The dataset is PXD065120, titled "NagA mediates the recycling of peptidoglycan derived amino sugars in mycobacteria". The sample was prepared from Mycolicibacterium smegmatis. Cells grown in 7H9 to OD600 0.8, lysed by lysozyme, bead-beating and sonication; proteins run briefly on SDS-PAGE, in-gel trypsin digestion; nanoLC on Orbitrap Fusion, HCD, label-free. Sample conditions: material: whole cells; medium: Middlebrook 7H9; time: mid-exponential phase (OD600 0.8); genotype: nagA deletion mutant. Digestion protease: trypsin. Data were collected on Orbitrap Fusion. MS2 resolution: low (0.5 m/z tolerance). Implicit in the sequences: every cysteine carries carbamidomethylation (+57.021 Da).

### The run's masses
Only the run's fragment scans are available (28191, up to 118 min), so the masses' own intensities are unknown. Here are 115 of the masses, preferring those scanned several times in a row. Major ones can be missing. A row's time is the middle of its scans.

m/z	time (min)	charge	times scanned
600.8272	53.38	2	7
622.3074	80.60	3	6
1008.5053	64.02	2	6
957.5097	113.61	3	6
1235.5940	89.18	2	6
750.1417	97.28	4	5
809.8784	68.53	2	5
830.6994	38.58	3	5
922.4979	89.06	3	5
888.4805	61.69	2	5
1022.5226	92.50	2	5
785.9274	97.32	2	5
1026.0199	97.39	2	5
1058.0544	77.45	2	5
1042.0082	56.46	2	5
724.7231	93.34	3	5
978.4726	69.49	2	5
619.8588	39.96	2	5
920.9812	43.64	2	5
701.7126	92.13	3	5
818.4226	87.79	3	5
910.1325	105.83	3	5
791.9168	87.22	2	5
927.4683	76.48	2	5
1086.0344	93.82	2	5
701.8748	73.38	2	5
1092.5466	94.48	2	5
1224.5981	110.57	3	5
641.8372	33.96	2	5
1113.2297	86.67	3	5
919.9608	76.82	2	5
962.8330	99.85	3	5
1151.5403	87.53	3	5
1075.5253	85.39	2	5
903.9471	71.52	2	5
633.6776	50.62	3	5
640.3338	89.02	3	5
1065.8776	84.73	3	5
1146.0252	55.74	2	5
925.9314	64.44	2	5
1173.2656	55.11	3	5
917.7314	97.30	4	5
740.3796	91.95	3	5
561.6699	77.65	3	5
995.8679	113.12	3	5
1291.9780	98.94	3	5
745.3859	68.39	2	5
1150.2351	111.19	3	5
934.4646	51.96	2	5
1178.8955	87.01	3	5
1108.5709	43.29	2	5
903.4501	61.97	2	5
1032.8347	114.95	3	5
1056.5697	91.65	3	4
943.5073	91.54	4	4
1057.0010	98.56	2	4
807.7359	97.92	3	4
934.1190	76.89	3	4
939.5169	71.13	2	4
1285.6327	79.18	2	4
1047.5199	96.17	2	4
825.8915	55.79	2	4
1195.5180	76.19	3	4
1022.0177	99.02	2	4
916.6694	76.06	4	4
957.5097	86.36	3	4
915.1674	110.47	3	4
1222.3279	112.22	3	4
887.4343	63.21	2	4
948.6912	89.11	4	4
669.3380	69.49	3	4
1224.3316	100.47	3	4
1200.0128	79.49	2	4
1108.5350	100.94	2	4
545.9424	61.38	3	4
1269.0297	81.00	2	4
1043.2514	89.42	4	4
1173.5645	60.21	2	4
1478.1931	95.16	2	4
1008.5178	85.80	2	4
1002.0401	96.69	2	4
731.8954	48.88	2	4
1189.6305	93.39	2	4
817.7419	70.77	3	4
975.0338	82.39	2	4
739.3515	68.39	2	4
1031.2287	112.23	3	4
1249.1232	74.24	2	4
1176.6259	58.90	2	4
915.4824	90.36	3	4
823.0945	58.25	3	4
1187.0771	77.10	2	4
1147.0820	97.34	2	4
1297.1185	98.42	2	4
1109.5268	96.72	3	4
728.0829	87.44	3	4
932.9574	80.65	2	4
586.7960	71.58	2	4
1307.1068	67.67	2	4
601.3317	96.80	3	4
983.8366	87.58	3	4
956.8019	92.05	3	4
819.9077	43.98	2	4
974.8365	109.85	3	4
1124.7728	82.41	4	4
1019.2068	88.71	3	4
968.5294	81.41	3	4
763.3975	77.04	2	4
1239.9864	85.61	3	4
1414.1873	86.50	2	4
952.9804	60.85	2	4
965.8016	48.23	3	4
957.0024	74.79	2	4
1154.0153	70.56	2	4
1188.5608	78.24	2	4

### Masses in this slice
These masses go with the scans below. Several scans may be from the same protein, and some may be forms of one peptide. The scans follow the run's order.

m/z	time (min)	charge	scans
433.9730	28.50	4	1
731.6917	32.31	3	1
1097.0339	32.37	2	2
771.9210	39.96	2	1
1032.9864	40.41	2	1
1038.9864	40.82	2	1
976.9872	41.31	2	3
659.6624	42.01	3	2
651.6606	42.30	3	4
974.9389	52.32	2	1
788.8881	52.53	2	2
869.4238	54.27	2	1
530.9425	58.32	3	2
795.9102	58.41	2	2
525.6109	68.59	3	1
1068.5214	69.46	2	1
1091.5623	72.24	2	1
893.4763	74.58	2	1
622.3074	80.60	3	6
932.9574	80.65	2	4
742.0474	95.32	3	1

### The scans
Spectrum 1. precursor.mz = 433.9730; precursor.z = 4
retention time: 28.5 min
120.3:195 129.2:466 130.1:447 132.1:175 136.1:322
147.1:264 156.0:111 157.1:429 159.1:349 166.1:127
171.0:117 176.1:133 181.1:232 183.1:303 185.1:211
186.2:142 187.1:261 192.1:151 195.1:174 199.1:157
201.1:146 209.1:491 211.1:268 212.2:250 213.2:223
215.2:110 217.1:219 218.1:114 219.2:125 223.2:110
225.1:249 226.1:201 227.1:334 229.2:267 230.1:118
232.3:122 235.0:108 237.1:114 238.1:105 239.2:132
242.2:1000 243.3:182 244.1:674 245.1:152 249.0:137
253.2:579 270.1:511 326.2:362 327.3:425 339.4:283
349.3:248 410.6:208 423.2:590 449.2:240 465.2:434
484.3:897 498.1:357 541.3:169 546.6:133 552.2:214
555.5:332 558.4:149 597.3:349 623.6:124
Peak annotations:
242.2 → a2
270.1 → b2
129.2 → a1
157.1 → y1-H2O
185.1 → b3++
120.3 → imm. F
Best candidate: RLVGLFCQQGHFDR
Confidence: 0.85
From: Propionyl-CoA carboxylase beta chain (MSMEG_4329, A0R0B6)

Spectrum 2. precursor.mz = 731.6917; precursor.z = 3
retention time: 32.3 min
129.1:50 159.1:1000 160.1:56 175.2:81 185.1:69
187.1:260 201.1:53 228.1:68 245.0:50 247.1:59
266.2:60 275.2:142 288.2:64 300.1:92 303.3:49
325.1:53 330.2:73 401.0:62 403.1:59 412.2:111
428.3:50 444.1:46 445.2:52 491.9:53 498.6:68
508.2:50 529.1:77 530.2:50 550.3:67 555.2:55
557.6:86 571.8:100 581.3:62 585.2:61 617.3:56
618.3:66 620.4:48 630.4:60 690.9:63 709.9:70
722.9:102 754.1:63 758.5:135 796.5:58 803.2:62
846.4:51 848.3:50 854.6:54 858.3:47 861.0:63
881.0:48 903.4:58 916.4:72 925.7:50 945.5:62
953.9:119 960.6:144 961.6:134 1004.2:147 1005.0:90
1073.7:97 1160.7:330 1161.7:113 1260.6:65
Peak annotations:
159.1 → a2
1160.7 → y11
187.1 → b2
1004.2 → y19++
960.6 → y9
275.2 → y2
953.9 → y18++
1161.7 → y11 13C
412.2 → y3
722.9 → b15++
571.8 → y11-H2O++
1073.7 → y10
288.2 → b3
903.4 → y8
846.4 → y7
620.4 → y5
Best candidate: SVTGEDVDMVSLGGPEAHHKK
Confidence: 0.99
From: Propionyl-CoA carboxylase beta chain (MSMEG_4329, A0R0B6)

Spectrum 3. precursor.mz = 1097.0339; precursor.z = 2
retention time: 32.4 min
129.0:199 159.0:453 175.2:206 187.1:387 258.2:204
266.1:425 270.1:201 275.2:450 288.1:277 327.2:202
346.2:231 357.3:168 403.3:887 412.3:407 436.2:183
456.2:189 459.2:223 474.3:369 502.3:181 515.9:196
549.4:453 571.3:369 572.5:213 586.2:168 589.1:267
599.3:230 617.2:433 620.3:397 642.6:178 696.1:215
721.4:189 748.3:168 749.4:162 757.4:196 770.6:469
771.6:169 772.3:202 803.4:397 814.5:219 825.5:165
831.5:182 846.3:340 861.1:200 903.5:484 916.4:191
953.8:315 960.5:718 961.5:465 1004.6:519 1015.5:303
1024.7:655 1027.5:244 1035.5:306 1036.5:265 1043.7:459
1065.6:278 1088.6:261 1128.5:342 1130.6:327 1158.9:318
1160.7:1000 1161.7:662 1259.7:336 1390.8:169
Same neutral mass as scan 2, in a different charge state and at about the same time. The peaks in common include scan 2's b3, y2, y3, y5, y7, y8, y9 and y11.
Peak annotations:
1160.7 → y11
960.5 → y9
1161.7 → y11 13C
903.5 → y8
961.5 → y9 13C
159.0 → a2
549.4 → y4
275.2 → y2
412.3 → y3
803.4 → b8
620.3 → y5
187.1 → b2
474.3 → b5
571.3 → b6-H2O
846.3 → y7
1259.7 → y12
1015.5 → b10-H2O
288.1 → b3
589.1 → b6
696.1 → y13++
258.2 → y2-NH3
327.2 → b4-H2O
270.1 → b3-H2O
129.0 → y1-H2O
916.4 → b9-H2O
456.2 → b5-H2O
1390.8 → y13
749.4 → y6
Best candidate: SVTGEDVDMVSLGGPEAHHKK
Confidence: 0.99
From: Propionyl-CoA carboxylase beta chain (MSMEG_4329, A0R0B6)

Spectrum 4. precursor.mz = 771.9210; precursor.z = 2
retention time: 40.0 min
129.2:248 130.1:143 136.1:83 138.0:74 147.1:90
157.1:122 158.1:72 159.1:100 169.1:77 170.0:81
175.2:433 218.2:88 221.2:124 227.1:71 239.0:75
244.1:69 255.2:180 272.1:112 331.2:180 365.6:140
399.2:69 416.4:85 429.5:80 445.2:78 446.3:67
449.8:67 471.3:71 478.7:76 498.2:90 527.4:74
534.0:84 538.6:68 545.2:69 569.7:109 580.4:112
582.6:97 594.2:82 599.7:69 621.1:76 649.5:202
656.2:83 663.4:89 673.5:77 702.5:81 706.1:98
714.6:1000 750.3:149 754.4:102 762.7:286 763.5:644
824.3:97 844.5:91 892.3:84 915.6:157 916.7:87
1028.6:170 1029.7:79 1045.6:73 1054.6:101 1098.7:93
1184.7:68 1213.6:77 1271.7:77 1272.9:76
Peak annotations:
714.6 → y15++
175.2 → y1
331.2 → y3 or a3
255.2 → b2-NH3
1028.6 → y11
915.6 → y10
157.1 → y1-H2O
272.1 → b2
1098.7 → b12
844.5 → y9
498.2 → b5-NH3
916.7 → y10 13C
702.5 → y7
1029.7 → y11 13C
445.2 → y4
1271.7 → y14
1272.9 → y14 13C
527.4 → y5-NH3
244.1 → a2
399.2 → b4-NH3
Best candidate: DRSGVLAAAGTVNGVR
Confidence: 0.99
From: Propionyl-CoA carboxylase beta chain (MSMEG_4329, A0R0B6)

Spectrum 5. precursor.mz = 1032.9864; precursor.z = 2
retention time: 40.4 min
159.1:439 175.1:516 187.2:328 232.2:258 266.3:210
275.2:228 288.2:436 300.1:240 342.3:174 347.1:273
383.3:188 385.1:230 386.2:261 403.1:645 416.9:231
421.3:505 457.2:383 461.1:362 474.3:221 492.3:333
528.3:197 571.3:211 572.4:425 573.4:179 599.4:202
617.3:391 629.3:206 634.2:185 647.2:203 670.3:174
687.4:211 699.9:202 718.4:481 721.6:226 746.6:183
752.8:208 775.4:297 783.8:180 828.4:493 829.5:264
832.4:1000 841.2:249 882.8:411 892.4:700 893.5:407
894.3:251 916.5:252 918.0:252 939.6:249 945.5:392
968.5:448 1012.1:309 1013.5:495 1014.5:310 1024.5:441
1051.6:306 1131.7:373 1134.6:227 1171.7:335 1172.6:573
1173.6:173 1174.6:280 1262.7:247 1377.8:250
Against scan 3, the neutral mass is about 128.09 Da lighter. Recurring here: scan 3's b2, b3 and b5. Moved by the same mass: that scan's y4 to 421.3 (y3 here), y5 to 492.3 (y4 here), y7 to 718.4 (y6 here), y8 to 775.4 (y7 here), y9 to 832.4 (y8 here).
Peak annotations:
832.4 → y8
421.3 → y3
718.4 → y6
159.1 → a2
288.2 → b3
945.5 → y9
1131.7 → y11
492.3 → y4
187.2 → b2
775.4 → y7
916.5 → b9-H2O
1377.8 → y13
1262.7 → y12
474.3 → b5
571.3 → b6-H2O
670.3 → b7-H2O
Best candidate: SVTGEDVDMVSLGGPEAHHK
Confidence: 0.99
From: Propionyl-CoA carboxylase beta chain (MSMEG_4329, A0R0B6)

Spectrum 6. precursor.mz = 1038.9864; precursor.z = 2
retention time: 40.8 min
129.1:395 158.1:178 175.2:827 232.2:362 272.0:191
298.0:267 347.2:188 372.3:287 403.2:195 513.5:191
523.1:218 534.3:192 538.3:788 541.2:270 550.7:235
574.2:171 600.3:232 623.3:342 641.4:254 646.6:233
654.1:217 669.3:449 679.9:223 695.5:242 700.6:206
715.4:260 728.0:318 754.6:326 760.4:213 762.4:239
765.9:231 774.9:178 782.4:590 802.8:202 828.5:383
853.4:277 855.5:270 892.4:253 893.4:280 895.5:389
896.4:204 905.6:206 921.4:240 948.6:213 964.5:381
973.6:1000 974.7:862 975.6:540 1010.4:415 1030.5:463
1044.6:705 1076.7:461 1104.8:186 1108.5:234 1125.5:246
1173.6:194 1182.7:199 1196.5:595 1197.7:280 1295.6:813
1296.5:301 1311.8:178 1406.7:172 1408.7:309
Peak annotations:
175.2 → y1
1295.6 → y11
538.3 → y4
1196.5 → y10
782.4 → b7
669.3 → b6
1010.4 → y8
895.5 → y7
1408.7 → y12
1296.5 → y11 13C
372.3 → b4
1197.7 → y10 13C
853.4 → y14++ or a8
641.4 → a6
1125.5 → y9
1108.5 → y9-NH3
896.4 → y7 13C
1182.7 → b11
534.3 → b10++
158.1 → y1-NH3
1406.7 → b13-H2O
Best candidate: KSGVCHIVADDELDAYER
Confidence: 0.99
From: Propionyl-CoA carboxylase beta chain (MSMEG_4329, A0R0B6)

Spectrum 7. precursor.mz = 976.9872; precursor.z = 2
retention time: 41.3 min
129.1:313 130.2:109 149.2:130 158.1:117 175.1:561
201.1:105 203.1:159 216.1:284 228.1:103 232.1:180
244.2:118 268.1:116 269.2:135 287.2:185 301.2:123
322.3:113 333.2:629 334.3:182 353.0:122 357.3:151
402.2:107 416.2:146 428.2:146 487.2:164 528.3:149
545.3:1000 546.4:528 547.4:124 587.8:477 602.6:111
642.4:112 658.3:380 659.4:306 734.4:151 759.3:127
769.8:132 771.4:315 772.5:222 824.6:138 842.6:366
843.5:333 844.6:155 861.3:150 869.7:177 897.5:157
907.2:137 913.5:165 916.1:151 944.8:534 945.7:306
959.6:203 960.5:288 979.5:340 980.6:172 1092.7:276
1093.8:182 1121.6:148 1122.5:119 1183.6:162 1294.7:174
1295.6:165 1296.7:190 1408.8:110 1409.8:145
Peak annotations:
545.3 → y5
333.2 → y3
175.1 → y1
658.3 → y6
842.6 → y8
979.5 → y9
771.4 → y7
216.1 → b2
1092.7 → y10
287.2 → b3
1093.8 → y10 13C
869.7 → y17++
1294.7 → y12
980.6 → y9 13C
487.2 → b5
861.3 → b9
528.3 → y5-NH3
416.2 → b4
1409.8 → y13
824.6 → y8-H2O
269.2 → b3-H2O
158.1 → y1-NH3
642.4 → b7-NH3
1408.8 → b14
228.1 → y2-H2O
Best candidate: SKAEAGDSDLHALLPDSAR
Confidence: 0.99
From: Propionyl-CoA carboxylase beta chain (MSMEG_4329, A0R0B6)

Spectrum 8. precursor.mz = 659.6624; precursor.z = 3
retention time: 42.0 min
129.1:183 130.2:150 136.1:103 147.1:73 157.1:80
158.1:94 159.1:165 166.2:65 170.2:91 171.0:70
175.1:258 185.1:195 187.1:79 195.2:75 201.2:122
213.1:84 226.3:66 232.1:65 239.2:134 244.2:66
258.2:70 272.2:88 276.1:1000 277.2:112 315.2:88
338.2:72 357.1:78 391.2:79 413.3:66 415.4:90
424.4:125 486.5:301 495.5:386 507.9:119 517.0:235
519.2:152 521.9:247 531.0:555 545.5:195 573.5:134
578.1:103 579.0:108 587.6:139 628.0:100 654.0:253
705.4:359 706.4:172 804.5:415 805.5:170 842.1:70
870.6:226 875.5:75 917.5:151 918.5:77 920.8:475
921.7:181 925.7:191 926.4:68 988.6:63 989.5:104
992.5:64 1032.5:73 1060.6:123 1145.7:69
Peak annotations:
276.1 → y2
531.0 → b9++
920.8 → y15++
804.5 → y6
495.5 → b8++
705.4 → y5
486.5 → b8-H2O++ or y8-NH3++
175.1 → y1
654.0 → parent-H2O+++
521.9 → b9-H2O++
706.4 → y5 13C
805.5 → y6 13C
159.1 → imm. W
519.2 → y4
917.5 → y7
587.6 → b10++
239.2 → b2
1060.6 → b9
989.5 → b8
136.1 → imm. Y
628.0 → b11-H2O++
158.1 → y1-NH3
157.1 → y1-H2O
391.2 → y3
918.5 → y7 13C
875.5 → b7
258.2 → y2-H2O
988.6 → y8
Best candidate: HTGRPYYNAIVWQDTR
Confidence: 0.99
From: Glycerol kinase (glpK, I7GG85)

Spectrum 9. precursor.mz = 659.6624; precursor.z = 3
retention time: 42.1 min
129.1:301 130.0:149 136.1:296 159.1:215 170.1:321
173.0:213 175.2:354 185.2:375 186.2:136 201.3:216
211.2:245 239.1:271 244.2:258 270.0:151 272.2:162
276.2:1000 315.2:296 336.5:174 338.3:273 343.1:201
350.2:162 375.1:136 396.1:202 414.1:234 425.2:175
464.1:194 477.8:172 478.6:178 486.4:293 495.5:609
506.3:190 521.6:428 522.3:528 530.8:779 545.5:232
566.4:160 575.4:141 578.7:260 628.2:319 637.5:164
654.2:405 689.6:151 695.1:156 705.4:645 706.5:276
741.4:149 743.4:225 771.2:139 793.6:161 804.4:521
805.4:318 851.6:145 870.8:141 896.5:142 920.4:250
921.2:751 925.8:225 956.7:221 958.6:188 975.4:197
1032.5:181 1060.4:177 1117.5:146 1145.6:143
Same precursor as scan 8 and at about the same time. Recurring here: that scan's b8++, b9, b9++, y1, y2, y5, y6 and y15++.
Peak annotations:
276.2 → y2
530.8 → b9++
705.4 → y5
495.5 → b8++
804.4 → y6
175.2 → y1
805.4 → y6 13C
136.1 → imm. Y
706.5 → y5 13C
239.1 → b2
920.4 → y15++
211.2 → a2
159.1 → imm. W
1060.4 → b9
425.2 → b11+++
851.6 → b14++
Best candidate: HTGRPYYNAIVWQDTR
Confidence: 0.99
From: Glycerol kinase (glpK, I7GG85)

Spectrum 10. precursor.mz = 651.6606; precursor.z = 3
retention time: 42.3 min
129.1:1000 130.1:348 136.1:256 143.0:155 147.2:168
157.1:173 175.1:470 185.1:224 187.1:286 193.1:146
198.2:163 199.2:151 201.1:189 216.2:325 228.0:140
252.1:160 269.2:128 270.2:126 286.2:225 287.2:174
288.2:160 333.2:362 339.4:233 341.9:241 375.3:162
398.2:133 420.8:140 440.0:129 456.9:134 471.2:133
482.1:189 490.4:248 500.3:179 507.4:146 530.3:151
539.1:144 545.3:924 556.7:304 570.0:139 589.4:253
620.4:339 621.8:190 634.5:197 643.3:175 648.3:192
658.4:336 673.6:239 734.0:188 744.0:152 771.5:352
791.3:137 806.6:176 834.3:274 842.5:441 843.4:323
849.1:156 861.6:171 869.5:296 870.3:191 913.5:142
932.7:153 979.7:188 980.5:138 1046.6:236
The same neutral mass as scan 7, in a different charge state. Shared peaks include scan 7's y1, y3, y5, y6, y7, y8, y9 and y17++.
Peak annotations:
545.3 → y5
175.1 → y1
842.5 → y8
333.2 → y3
771.5 → y7
658.4 → y6
216.2 → b2
556.7 → b11++ or y16+++
869.5 → y17++
490.4 → y9++
648.3 → b13++ or y12++
979.7 → y9
734.0 → y14++
157.1 → y1-H2O
198.2 → b2-H2O
980.5 → y9 13C
269.2 → b3-H2O
Best candidate: SKAEAGDSDLHALLPDSAR
Confidence: 0.99
From: Propionyl-CoA carboxylase beta chain (MSMEG_4329, A0R0B6)

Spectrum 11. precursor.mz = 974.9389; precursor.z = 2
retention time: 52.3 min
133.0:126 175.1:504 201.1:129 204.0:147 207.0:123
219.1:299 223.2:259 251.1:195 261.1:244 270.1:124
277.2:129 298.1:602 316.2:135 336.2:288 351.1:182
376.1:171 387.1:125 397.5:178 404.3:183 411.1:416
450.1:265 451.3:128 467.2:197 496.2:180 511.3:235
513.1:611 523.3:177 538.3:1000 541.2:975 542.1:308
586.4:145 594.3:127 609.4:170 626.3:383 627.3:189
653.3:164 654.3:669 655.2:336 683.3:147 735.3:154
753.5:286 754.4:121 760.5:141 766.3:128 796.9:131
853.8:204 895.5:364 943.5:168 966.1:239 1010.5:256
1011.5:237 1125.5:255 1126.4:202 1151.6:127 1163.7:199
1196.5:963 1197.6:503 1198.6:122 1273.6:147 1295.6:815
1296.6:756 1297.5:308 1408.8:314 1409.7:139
Compared with scan 6, this peptide measures about 128.09 Da lighter. Shared peaks include scan 6's y1, y4, y7, y8, y9, y10, y11 and y12. Shifted by that mass: that scan's b6 to 541.2 (b5 here), b7 to 654.3 (b6 here).
Peak annotations:
538.3 → y4
541.2 → b5
1196.5 → y10
1295.6 → y11
654.3 → b6
175.1 → y1
1197.6 → y10 13C
626.3 → a6
895.5 → y7
655.2 → b6 13C
1408.8 → y12
542.1 → b5 13C
753.5 → b7
1010.5 → y8
1125.5 → y9
966.1 → parent-H2O++
1126.4 → y9 13C
467.2 → y3
404.3 → b4
523.3 → b5-H2O
376.1 → a4
653.3 → y5
1409.7 → y12 13C
766.3 → y6
754.4 → b7 13C
Best candidate: SGVCHIVADDELDAYER
Confidence: 0.99
From: Propionyl-CoA carboxylase beta chain (MSMEG_4329, A0R0B6)

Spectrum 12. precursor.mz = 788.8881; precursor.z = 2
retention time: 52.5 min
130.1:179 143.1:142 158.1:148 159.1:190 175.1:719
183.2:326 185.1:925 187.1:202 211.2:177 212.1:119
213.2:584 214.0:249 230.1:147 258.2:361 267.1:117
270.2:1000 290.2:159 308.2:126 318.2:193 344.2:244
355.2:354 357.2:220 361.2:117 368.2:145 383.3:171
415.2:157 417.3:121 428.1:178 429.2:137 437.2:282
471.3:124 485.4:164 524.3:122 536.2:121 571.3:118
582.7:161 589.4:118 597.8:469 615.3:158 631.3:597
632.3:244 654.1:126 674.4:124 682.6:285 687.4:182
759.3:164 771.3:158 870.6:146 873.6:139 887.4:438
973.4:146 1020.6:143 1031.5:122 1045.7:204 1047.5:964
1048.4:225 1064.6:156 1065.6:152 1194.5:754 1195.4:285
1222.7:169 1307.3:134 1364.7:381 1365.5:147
Peak annotations:
270.2 → b3
1047.5 → y8
185.1 → a2
1194.5 → y9
175.1 → y1
631.3 → y5
213.2 → b2
597.8 → y9++
887.4 → y7
1364.7 → y11
355.2 → a4
1195.4 → y9 13C
437.2 → y3
632.3 → y5 13C
1048.4 → y8 13C
383.3 → b4
759.3 → y6
290.2 → y2
158.1 → y1-NH3
1365.5 → y11 13C
524.3 → y8++
Best candidate: LVGLFCQQGHFDR
Confidence: 0.99
From: Propionyl-CoA carboxylase beta chain (MSMEG_4329, A0R0B6)

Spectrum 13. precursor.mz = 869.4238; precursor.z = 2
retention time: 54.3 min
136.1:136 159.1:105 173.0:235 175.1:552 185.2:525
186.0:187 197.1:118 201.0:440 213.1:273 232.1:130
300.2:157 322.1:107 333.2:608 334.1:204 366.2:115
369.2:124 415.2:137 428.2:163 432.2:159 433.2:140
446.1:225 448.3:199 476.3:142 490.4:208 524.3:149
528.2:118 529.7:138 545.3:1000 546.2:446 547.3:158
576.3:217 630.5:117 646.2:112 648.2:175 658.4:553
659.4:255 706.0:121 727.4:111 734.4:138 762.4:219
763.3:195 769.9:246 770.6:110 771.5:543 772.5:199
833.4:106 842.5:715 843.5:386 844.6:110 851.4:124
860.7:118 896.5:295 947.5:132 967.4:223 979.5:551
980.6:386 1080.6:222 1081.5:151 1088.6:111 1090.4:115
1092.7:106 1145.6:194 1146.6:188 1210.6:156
Relative to scan 7, the neutral mass is about 215.13 Da lighter. The peaks in common include that scan's y1, y3, y5, y6, y7, y8, y9 and y10. Shifted by that mass: scan 7's b4 to 201.0 (b2 here), b9 to 646.2 (b7 here).
Peak annotations:
545.3 → y5
842.5 → y8
333.2 → y3
658.4 → y6
175.1 → y1
979.5 → y9
771.5 → y7
546.2 → y5 13C
201.0 → b2
843.5 → y8 13C
980.6 → y9 13C
896.5 → b9
659.4 → y6 13C
173.0 → a2
967.4 → b10
1080.6 → b11
490.4 → y9++
772.5 → y7 13C
448.3 → y4
1081.5 → b11 13C
860.7 → parent-H2O++
646.2 → b7
1092.7 → y10
Best candidate: AEAGDSDLHALLPDSAR
Confidence: 0.99
From: Propionyl-CoA carboxylase beta chain (MSMEG_4329, A0R0B6)

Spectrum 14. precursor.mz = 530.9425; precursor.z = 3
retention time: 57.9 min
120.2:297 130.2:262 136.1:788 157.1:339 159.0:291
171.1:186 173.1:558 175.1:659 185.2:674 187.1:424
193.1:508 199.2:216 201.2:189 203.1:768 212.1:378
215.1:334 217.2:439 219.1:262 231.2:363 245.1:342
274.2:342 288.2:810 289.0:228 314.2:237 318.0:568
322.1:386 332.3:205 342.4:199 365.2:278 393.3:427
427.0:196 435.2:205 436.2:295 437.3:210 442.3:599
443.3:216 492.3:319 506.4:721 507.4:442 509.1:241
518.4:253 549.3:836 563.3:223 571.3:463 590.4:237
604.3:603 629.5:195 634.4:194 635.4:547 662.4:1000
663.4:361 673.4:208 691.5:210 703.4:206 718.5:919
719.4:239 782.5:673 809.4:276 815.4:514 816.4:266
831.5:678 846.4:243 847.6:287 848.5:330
Peak annotations:
662.4 → b7
549.3 → b6
288.2 → y2
506.4 → y4
185.2 → b2
782.5 → y6
175.1 → y1
635.4 → y5 or y11++
393.3 → b4
663.4 → b7 13C
157.1 → a2 or y1-H2O
492.3 → b5
120.2 → imm. F
809.4 → b8
435.2 → y3
Best candidate: ALHAVGLM[Oxidation]FEAM[Oxidation]IR
Confidence: 0.99
From: Propionyl-CoA carboxylase beta chain (MSMEG_4329, A0R0B6)

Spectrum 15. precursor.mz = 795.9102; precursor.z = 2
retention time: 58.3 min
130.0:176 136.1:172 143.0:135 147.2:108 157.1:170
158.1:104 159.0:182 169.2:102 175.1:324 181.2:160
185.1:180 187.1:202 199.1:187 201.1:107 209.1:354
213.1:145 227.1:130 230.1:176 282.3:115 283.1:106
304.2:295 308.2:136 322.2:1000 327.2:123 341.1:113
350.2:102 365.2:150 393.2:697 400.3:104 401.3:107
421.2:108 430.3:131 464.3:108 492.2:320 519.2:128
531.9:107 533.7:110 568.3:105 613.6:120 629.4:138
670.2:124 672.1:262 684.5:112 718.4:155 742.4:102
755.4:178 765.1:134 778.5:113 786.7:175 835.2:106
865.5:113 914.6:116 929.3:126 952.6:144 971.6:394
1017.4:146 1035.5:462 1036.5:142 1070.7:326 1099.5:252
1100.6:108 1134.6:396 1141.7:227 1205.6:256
Same neutral mass as scan 14, in a different charge state and at about the same time. The peaks in common include that scan's b2, b4, b5 and y1.
Peak annotations:
322.2 → b3
393.2 → b4
175.1 → y1
492.2 → b5
304.2 → b3-H2O
1099.5 → y9
185.1 → b2
157.1 → y1-H2O or a2
365.2 → a4
929.3 → y7
1100.6 → y9 13C
464.3 → a5
Best candidate: ALHAVGLM[Oxidation]FEAM[Oxidation]IR
Confidence: 0.90
From: Propionyl-CoA carboxylase beta chain (MSMEG_4329, A0R0B6)

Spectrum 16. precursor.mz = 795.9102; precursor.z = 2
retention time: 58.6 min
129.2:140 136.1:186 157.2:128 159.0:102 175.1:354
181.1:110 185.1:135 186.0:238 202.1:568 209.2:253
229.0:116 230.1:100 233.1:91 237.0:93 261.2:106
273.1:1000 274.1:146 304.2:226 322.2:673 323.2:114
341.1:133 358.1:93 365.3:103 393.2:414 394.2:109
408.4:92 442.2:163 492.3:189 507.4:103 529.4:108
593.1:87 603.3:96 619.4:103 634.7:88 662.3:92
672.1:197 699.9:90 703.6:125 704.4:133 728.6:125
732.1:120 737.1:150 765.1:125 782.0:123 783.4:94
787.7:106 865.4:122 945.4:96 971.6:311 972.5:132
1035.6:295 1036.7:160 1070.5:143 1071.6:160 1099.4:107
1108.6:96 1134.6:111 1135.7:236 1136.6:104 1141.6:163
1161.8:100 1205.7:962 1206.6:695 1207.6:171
Same precursor as scan 15 and at about the same time. Shared peaks include scan 15's b2, b3, b4, b5, y1 and y9.
Peak annotations:
322.2 → b3
393.2 → b4
175.1 → y1
304.2 → b3-H2O
492.3 → b5
185.1 → b2
157.2 → a2
394.2 → b4 13C
1099.4 → y9
365.3 → a4
662.3 → b7
Best candidate: ALHAVGLM[Oxidation]FEAM[Oxidation]IR
Confidence: 0.99
From: Propionyl-CoA carboxylase beta chain (MSMEG_4329, A0R0B6)

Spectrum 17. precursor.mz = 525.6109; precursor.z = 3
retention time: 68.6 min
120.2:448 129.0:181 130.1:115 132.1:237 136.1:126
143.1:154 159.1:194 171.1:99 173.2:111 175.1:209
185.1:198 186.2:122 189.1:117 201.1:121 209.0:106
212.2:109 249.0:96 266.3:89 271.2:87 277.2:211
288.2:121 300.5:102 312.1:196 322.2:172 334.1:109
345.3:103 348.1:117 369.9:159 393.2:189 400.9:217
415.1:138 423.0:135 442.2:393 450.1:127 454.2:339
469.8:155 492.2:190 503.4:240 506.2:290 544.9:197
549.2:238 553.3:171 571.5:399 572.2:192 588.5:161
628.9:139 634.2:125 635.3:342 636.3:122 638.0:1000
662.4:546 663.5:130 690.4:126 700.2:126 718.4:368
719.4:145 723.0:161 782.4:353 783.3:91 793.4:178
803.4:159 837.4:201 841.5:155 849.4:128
Against scan 14, the neutral mass is about 15.99 Da lighter. Recurring here: scan 14's b4, b5, b6, b7, y1, y2, y4 and y6. Shifted by that mass: scan 14's b8 to 793.4.
Peak annotations:
662.4 → b7
120.2 → imm. F
782.4 → y6
635.3 → y5
506.2 → y4
549.2 → b6
175.1 → y1
185.1 → b2
492.2 → b5
393.2 → b4
793.4 → b8
322.2 → b3
663.5 → b7 13C
636.3 → y5 13C
288.2 → y2
783.3 → y6 13C
271.2 → y2-NH3
Best candidate: ALHAVGLMFEAM[Oxidation]IR
Confidence: 0.99
From: Propionyl-CoA carboxylase beta chain (MSMEG_4329, A0R0B6)

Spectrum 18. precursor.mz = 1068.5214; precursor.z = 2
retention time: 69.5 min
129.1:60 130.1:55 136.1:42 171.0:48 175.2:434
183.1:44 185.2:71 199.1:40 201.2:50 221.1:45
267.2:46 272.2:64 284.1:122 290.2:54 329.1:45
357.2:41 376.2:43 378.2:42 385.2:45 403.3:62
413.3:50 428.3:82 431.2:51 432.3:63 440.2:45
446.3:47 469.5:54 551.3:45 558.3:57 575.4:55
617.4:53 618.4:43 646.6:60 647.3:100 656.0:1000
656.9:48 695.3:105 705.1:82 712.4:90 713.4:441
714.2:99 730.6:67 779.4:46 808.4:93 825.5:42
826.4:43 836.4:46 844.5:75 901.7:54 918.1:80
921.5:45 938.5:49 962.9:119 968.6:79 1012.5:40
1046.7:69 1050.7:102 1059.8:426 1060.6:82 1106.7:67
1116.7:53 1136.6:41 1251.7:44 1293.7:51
Peak annotations:
656.0 → y11++
713.4 → y12++
175.2 → y1
1059.8 → parent-H2O++
284.1 → b3-H2O
695.3 → y5-NH3
1050.7 → y8-NH3
647.3 → y11-H2O++ or y11-NH3++
808.4 → b7-H2O or y6-NH3
712.4 → y5
428.3 → y3-H2O
918.1 → y15++
968.6 → y16++
844.5 → y14++
272.2 → y2-H2O
558.3 → y4-NH3
575.4 → y4
290.2 → y2
431.2 → b4-H2O
201.2 → b2
938.5 → y7
446.3 → y3
921.5 → y7-NH3
183.1 → b2-H2O
826.4 → b7
825.5 → y6
Best candidate: LSTFFDDGSVELLHERDR
Confidence: 0.99
From: Propionyl-CoA carboxylase beta chain (MSMEG_4329, A0R0B6)

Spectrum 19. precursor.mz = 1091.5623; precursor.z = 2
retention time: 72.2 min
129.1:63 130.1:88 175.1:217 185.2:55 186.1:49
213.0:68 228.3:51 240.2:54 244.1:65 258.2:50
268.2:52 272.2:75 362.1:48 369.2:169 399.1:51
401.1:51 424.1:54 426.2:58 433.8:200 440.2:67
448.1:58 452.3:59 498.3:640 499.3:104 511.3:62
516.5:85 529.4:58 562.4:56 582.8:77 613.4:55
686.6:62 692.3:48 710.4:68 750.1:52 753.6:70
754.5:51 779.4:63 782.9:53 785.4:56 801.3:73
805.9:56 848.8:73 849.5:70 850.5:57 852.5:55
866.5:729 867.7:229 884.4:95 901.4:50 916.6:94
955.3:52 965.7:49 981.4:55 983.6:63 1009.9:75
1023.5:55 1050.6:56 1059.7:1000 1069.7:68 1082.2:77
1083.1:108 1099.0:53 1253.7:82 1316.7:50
Peak annotations:
866.5 → y7
498.3 → y4
867.7 → y7 13C
175.1 → y1
499.3 → y4 13C
801.3 → b8
849.5 → y7-NH3
983.6 → b10-H2O
981.4 → y8
613.4 → y5
401.1 → y3
1316.7 → b13
362.1 → b3
Best candidate: TIM[Oxidation]APEAAAESLDPRDPLLR
Confidence: 0.90
From: Propionyl-CoA carboxylase beta chain (MSMEG_4329, A0R0B6)

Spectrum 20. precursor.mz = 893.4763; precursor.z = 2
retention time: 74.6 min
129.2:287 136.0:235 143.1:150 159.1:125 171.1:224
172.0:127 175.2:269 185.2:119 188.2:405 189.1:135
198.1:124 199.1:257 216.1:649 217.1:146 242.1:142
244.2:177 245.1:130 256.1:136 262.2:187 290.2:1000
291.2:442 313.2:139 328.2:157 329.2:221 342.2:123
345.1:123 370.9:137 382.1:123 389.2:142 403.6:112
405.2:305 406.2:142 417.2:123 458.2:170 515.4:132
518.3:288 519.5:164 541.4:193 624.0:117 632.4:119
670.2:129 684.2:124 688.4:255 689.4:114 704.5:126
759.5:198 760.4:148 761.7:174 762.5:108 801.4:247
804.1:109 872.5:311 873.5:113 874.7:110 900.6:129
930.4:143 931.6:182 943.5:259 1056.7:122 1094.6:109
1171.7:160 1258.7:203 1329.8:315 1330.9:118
Peak annotations:
216.1 → b2
188.2 → a2
1329.8 → y13
872.5 → y8
518.3 → y4
175.2 → y1
943.5 → y9
199.1 → b2-NH3
688.4 → y6
801.4 → y7
329.2 → b3
1258.7 → y12
1171.7 → y11
198.1 → b2-H2O
417.2 → y3
1056.7 → y10
1330.9 → y13 13C
689.4 → y6 13C
873.5 → y8 13C
Best candidate: TNLQASDLAALGITNQR
Confidence: 0.99
From: Glycerol kinase (glpK, I7GG85)

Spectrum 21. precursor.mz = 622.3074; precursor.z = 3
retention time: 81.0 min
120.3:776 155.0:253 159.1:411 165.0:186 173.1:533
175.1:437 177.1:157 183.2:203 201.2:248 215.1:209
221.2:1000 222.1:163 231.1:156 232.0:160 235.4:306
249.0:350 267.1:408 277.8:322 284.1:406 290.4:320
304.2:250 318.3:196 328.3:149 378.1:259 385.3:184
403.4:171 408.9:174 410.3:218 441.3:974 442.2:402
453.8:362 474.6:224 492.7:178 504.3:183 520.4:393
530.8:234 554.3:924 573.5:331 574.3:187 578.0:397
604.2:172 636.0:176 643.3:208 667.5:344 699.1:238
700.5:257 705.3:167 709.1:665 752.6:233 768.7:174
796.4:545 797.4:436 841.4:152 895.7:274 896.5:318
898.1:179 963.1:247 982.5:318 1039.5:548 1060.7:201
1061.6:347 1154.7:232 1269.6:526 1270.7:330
Compared with scan 18, this peptide measures about 271.13 Da lighter. Recurring here: scan 18's b2 and y1. Shifted by that mass, divided by the ion's charge: that scan's y4 to 304.2 (y2 here), y5 to 441.3 (y3 here), y6 to 554.3 (y4 here), y7 to 667.5 (y5 here), y11++ to 520.4 (y9++ here).
Peak annotations:
221.2 → y3++
441.3 → y3
554.3 → y4
120.3 → imm. F
709.1 → y12++
1039.5 → y9
796.4 → y6
173.1 → a2
1269.6 → y11
175.1 → y1
578.0 → y10++
520.4 → y9++
667.5 → y5
1270.7 → y11 13C
277.8 → y4++
982.5 → y8
895.7 → y7
304.2 → y2
201.2 → b2
1154.7 → y10
183.2 → b2-H2O
328.3 → y8+++
Best candidate: LSTFFDDGSVELLHER
Confidence: 0.99
From: Propionyl-CoA carboxylase beta chain (MSMEG_4329, A0R0B6)

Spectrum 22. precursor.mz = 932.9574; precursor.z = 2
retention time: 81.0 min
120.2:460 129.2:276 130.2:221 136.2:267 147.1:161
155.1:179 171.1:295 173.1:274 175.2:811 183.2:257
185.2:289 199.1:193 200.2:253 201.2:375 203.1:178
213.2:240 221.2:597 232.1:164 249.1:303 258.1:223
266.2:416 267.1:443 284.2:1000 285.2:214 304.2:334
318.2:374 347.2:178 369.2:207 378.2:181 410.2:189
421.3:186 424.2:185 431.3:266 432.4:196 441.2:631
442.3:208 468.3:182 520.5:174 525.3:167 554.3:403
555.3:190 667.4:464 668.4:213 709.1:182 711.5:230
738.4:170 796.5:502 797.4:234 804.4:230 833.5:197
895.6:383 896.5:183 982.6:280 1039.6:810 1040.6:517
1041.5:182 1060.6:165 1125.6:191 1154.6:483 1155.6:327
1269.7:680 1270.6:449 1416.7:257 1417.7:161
The same neutral mass as scan 21, in a different charge state and at about the same time. Recurring here: that scan's y6, y7, y8, y9, y9++, y10, y11 and y12++.
Peak annotations:
284.2 → b3-H2O
175.2 → y1
1039.6 → y9
1269.7 → y11
441.2 → y3
1040.6 → y9 13C
796.5 → y6
1154.6 → y10
667.4 → y5
120.2 → imm. F
1270.6 → y11 13C
554.3 → y4
895.6 → y7
201.2 → b2
304.2 → y2
1155.6 → y10 13C
982.6 → y8
173.1 → a2
431.3 → b4-H2O
183.2 → b2-H2O
1416.7 → y12
797.4 → y6 13C
711.5 → b6
668.4 → y5 13C
442.3 → y3 13C
555.3 → y4 13C
421.3 → a4
424.2 → y3-NH3
896.5 → y7 13C
709.1 → y12++
520.5 → y9++
1417.7 → y12 13C
Best candidate: LSTFFDDGSVELLHER
Confidence: 0.99
From: Propionyl-CoA carboxylase beta chain (MSMEG_4329, A0R0B6)

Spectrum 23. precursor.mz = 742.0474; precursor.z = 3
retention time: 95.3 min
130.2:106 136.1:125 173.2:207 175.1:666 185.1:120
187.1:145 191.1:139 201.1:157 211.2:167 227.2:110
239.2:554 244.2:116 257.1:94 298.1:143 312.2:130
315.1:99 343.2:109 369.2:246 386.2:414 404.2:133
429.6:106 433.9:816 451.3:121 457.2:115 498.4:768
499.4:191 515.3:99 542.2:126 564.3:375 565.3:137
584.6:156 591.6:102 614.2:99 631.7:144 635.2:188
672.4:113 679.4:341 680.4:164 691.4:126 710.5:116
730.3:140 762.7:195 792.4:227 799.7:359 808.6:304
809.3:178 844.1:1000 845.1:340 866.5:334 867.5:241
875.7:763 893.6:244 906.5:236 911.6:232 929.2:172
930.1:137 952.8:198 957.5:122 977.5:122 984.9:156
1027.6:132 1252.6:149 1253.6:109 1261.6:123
Against scan 19, the neutral mass is about 42.01 Da heavier. Shared peaks include that scan's y1, y4 and y7. Shifted by that mass: scan 19's b3 to 404.2.
Peak annotations:
433.9 → y7++
498.4 → y4
875.7 → y16++
175.1 → y1
239.2 → b2-H2O
386.2 → b3-H2O
866.5 → y7
762.7 → y14++
499.4 → y4 13C
201.1 → y3++
984.9 → y18++
404.2 → b3
691.4 → y12++
457.2 → b4-H2O
591.6 → y10++
257.1 → b2
Best candidate: [Acetyl]-TIM[Oxidation]APEAAAESLDPRDPLLR
Confidence: 0.99
From: Propionyl-CoA carboxylase beta chain (MSMEG_4329, A0R0B6)

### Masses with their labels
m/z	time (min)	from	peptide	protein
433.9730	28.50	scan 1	RLVGLFCQQGHFDR	Propionyl-CoA carboxylase beta chain (A0R0B6)
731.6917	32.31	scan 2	SVTGEDVDMVSLGGPEAHHKK	Propionyl-CoA carboxylase beta chain (A0R0B6)
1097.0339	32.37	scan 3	SVTGEDVDMVSLGGPEAHHKK	Propionyl-CoA carboxylase beta chain (A0R0B6)
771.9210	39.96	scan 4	DRSGVLAAAGTVNGVR	Propionyl-CoA carboxylase beta chain (A0R0B6)
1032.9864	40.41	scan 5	SVTGEDVDMVSLGGPEAHHK	Propionyl-CoA carboxylase beta chain (A0R0B6)
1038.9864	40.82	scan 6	KSGVCHIVADDELDAYER	Propionyl-CoA carboxylase beta chain (A0R0B6)
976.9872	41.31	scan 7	SKAEAGDSDLHALLPDSAR	Propionyl-CoA carboxylase beta chain (A0R0B6)
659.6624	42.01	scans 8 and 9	HTGRPYYNAIVWQDTR	glpK
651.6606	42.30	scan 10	SKAEAGDSDLHALLPDSAR	Propionyl-CoA carboxylase beta chain (A0R0B6)
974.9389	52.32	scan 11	SGVCHIVADDELDAYER	Propionyl-CoA carboxylase beta chain (A0R0B6)
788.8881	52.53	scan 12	LVGLFCQQGHFDR	Propionyl-CoA carboxylase beta chain (A0R0B6)
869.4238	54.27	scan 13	AEAGDSDLHALLPDSAR	Propionyl-CoA carboxylase beta chain (A0R0B6)
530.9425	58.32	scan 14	ALHAVGLM[Oxidation]FEAM[Oxidation]IR	Propionyl-CoA carboxylase beta chain (A0R0B6)
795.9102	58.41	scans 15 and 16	ALHAVGLM[Oxidation]FEAM[Oxidation]IR	Propionyl-CoA carboxylase beta chain (A0R0B6)
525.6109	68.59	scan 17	ALHAVGLMFEAM[Oxidation]IR	Propionyl-CoA carboxylase beta chain (A0R0B6)
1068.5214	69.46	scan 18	LSTFFDDGSVELLHERDR	Propionyl-CoA carboxylase beta chain (A0R0B6)
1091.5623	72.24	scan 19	TIM[Oxidation]APEAAAESLDPRDPLLR	Propionyl-CoA carboxylase beta chain (A0R0B6)
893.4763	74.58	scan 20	TNLQASDLAALGITNQR	glpK
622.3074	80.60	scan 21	LSTFFDDGSVELLHER	Propionyl-CoA carboxylase beta chain (A0R0B6)
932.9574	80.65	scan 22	LSTFFDDGSVELLHER	Propionyl-CoA carboxylase beta chain (A0R0B6)
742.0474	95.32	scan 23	[Acetyl]-TIM[Oxidation]APEAAAESLDPRDPLLR	Propionyl-CoA carboxylase beta chain (A0R0B6)

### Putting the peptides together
- Scans 1, 2, 3, 4, 5, 6, 7, 10, 11, 12, 13, 14, 15, 16, 17, 18, 19, 21, 22 and 23: 13 peptides of Propionyl-CoA carboxylase beta chain (MSMEG_4329, A0R0B6). These scans cover residues 2-53, 107-120, 167-204 and 207-239 of its 474 residues.
- Scans 8, 9 and 20: 2 peptides of Glycerol kinase (glpK, I7GG85). These scans cover residues 82-98 and 107-122 of its 521 residues.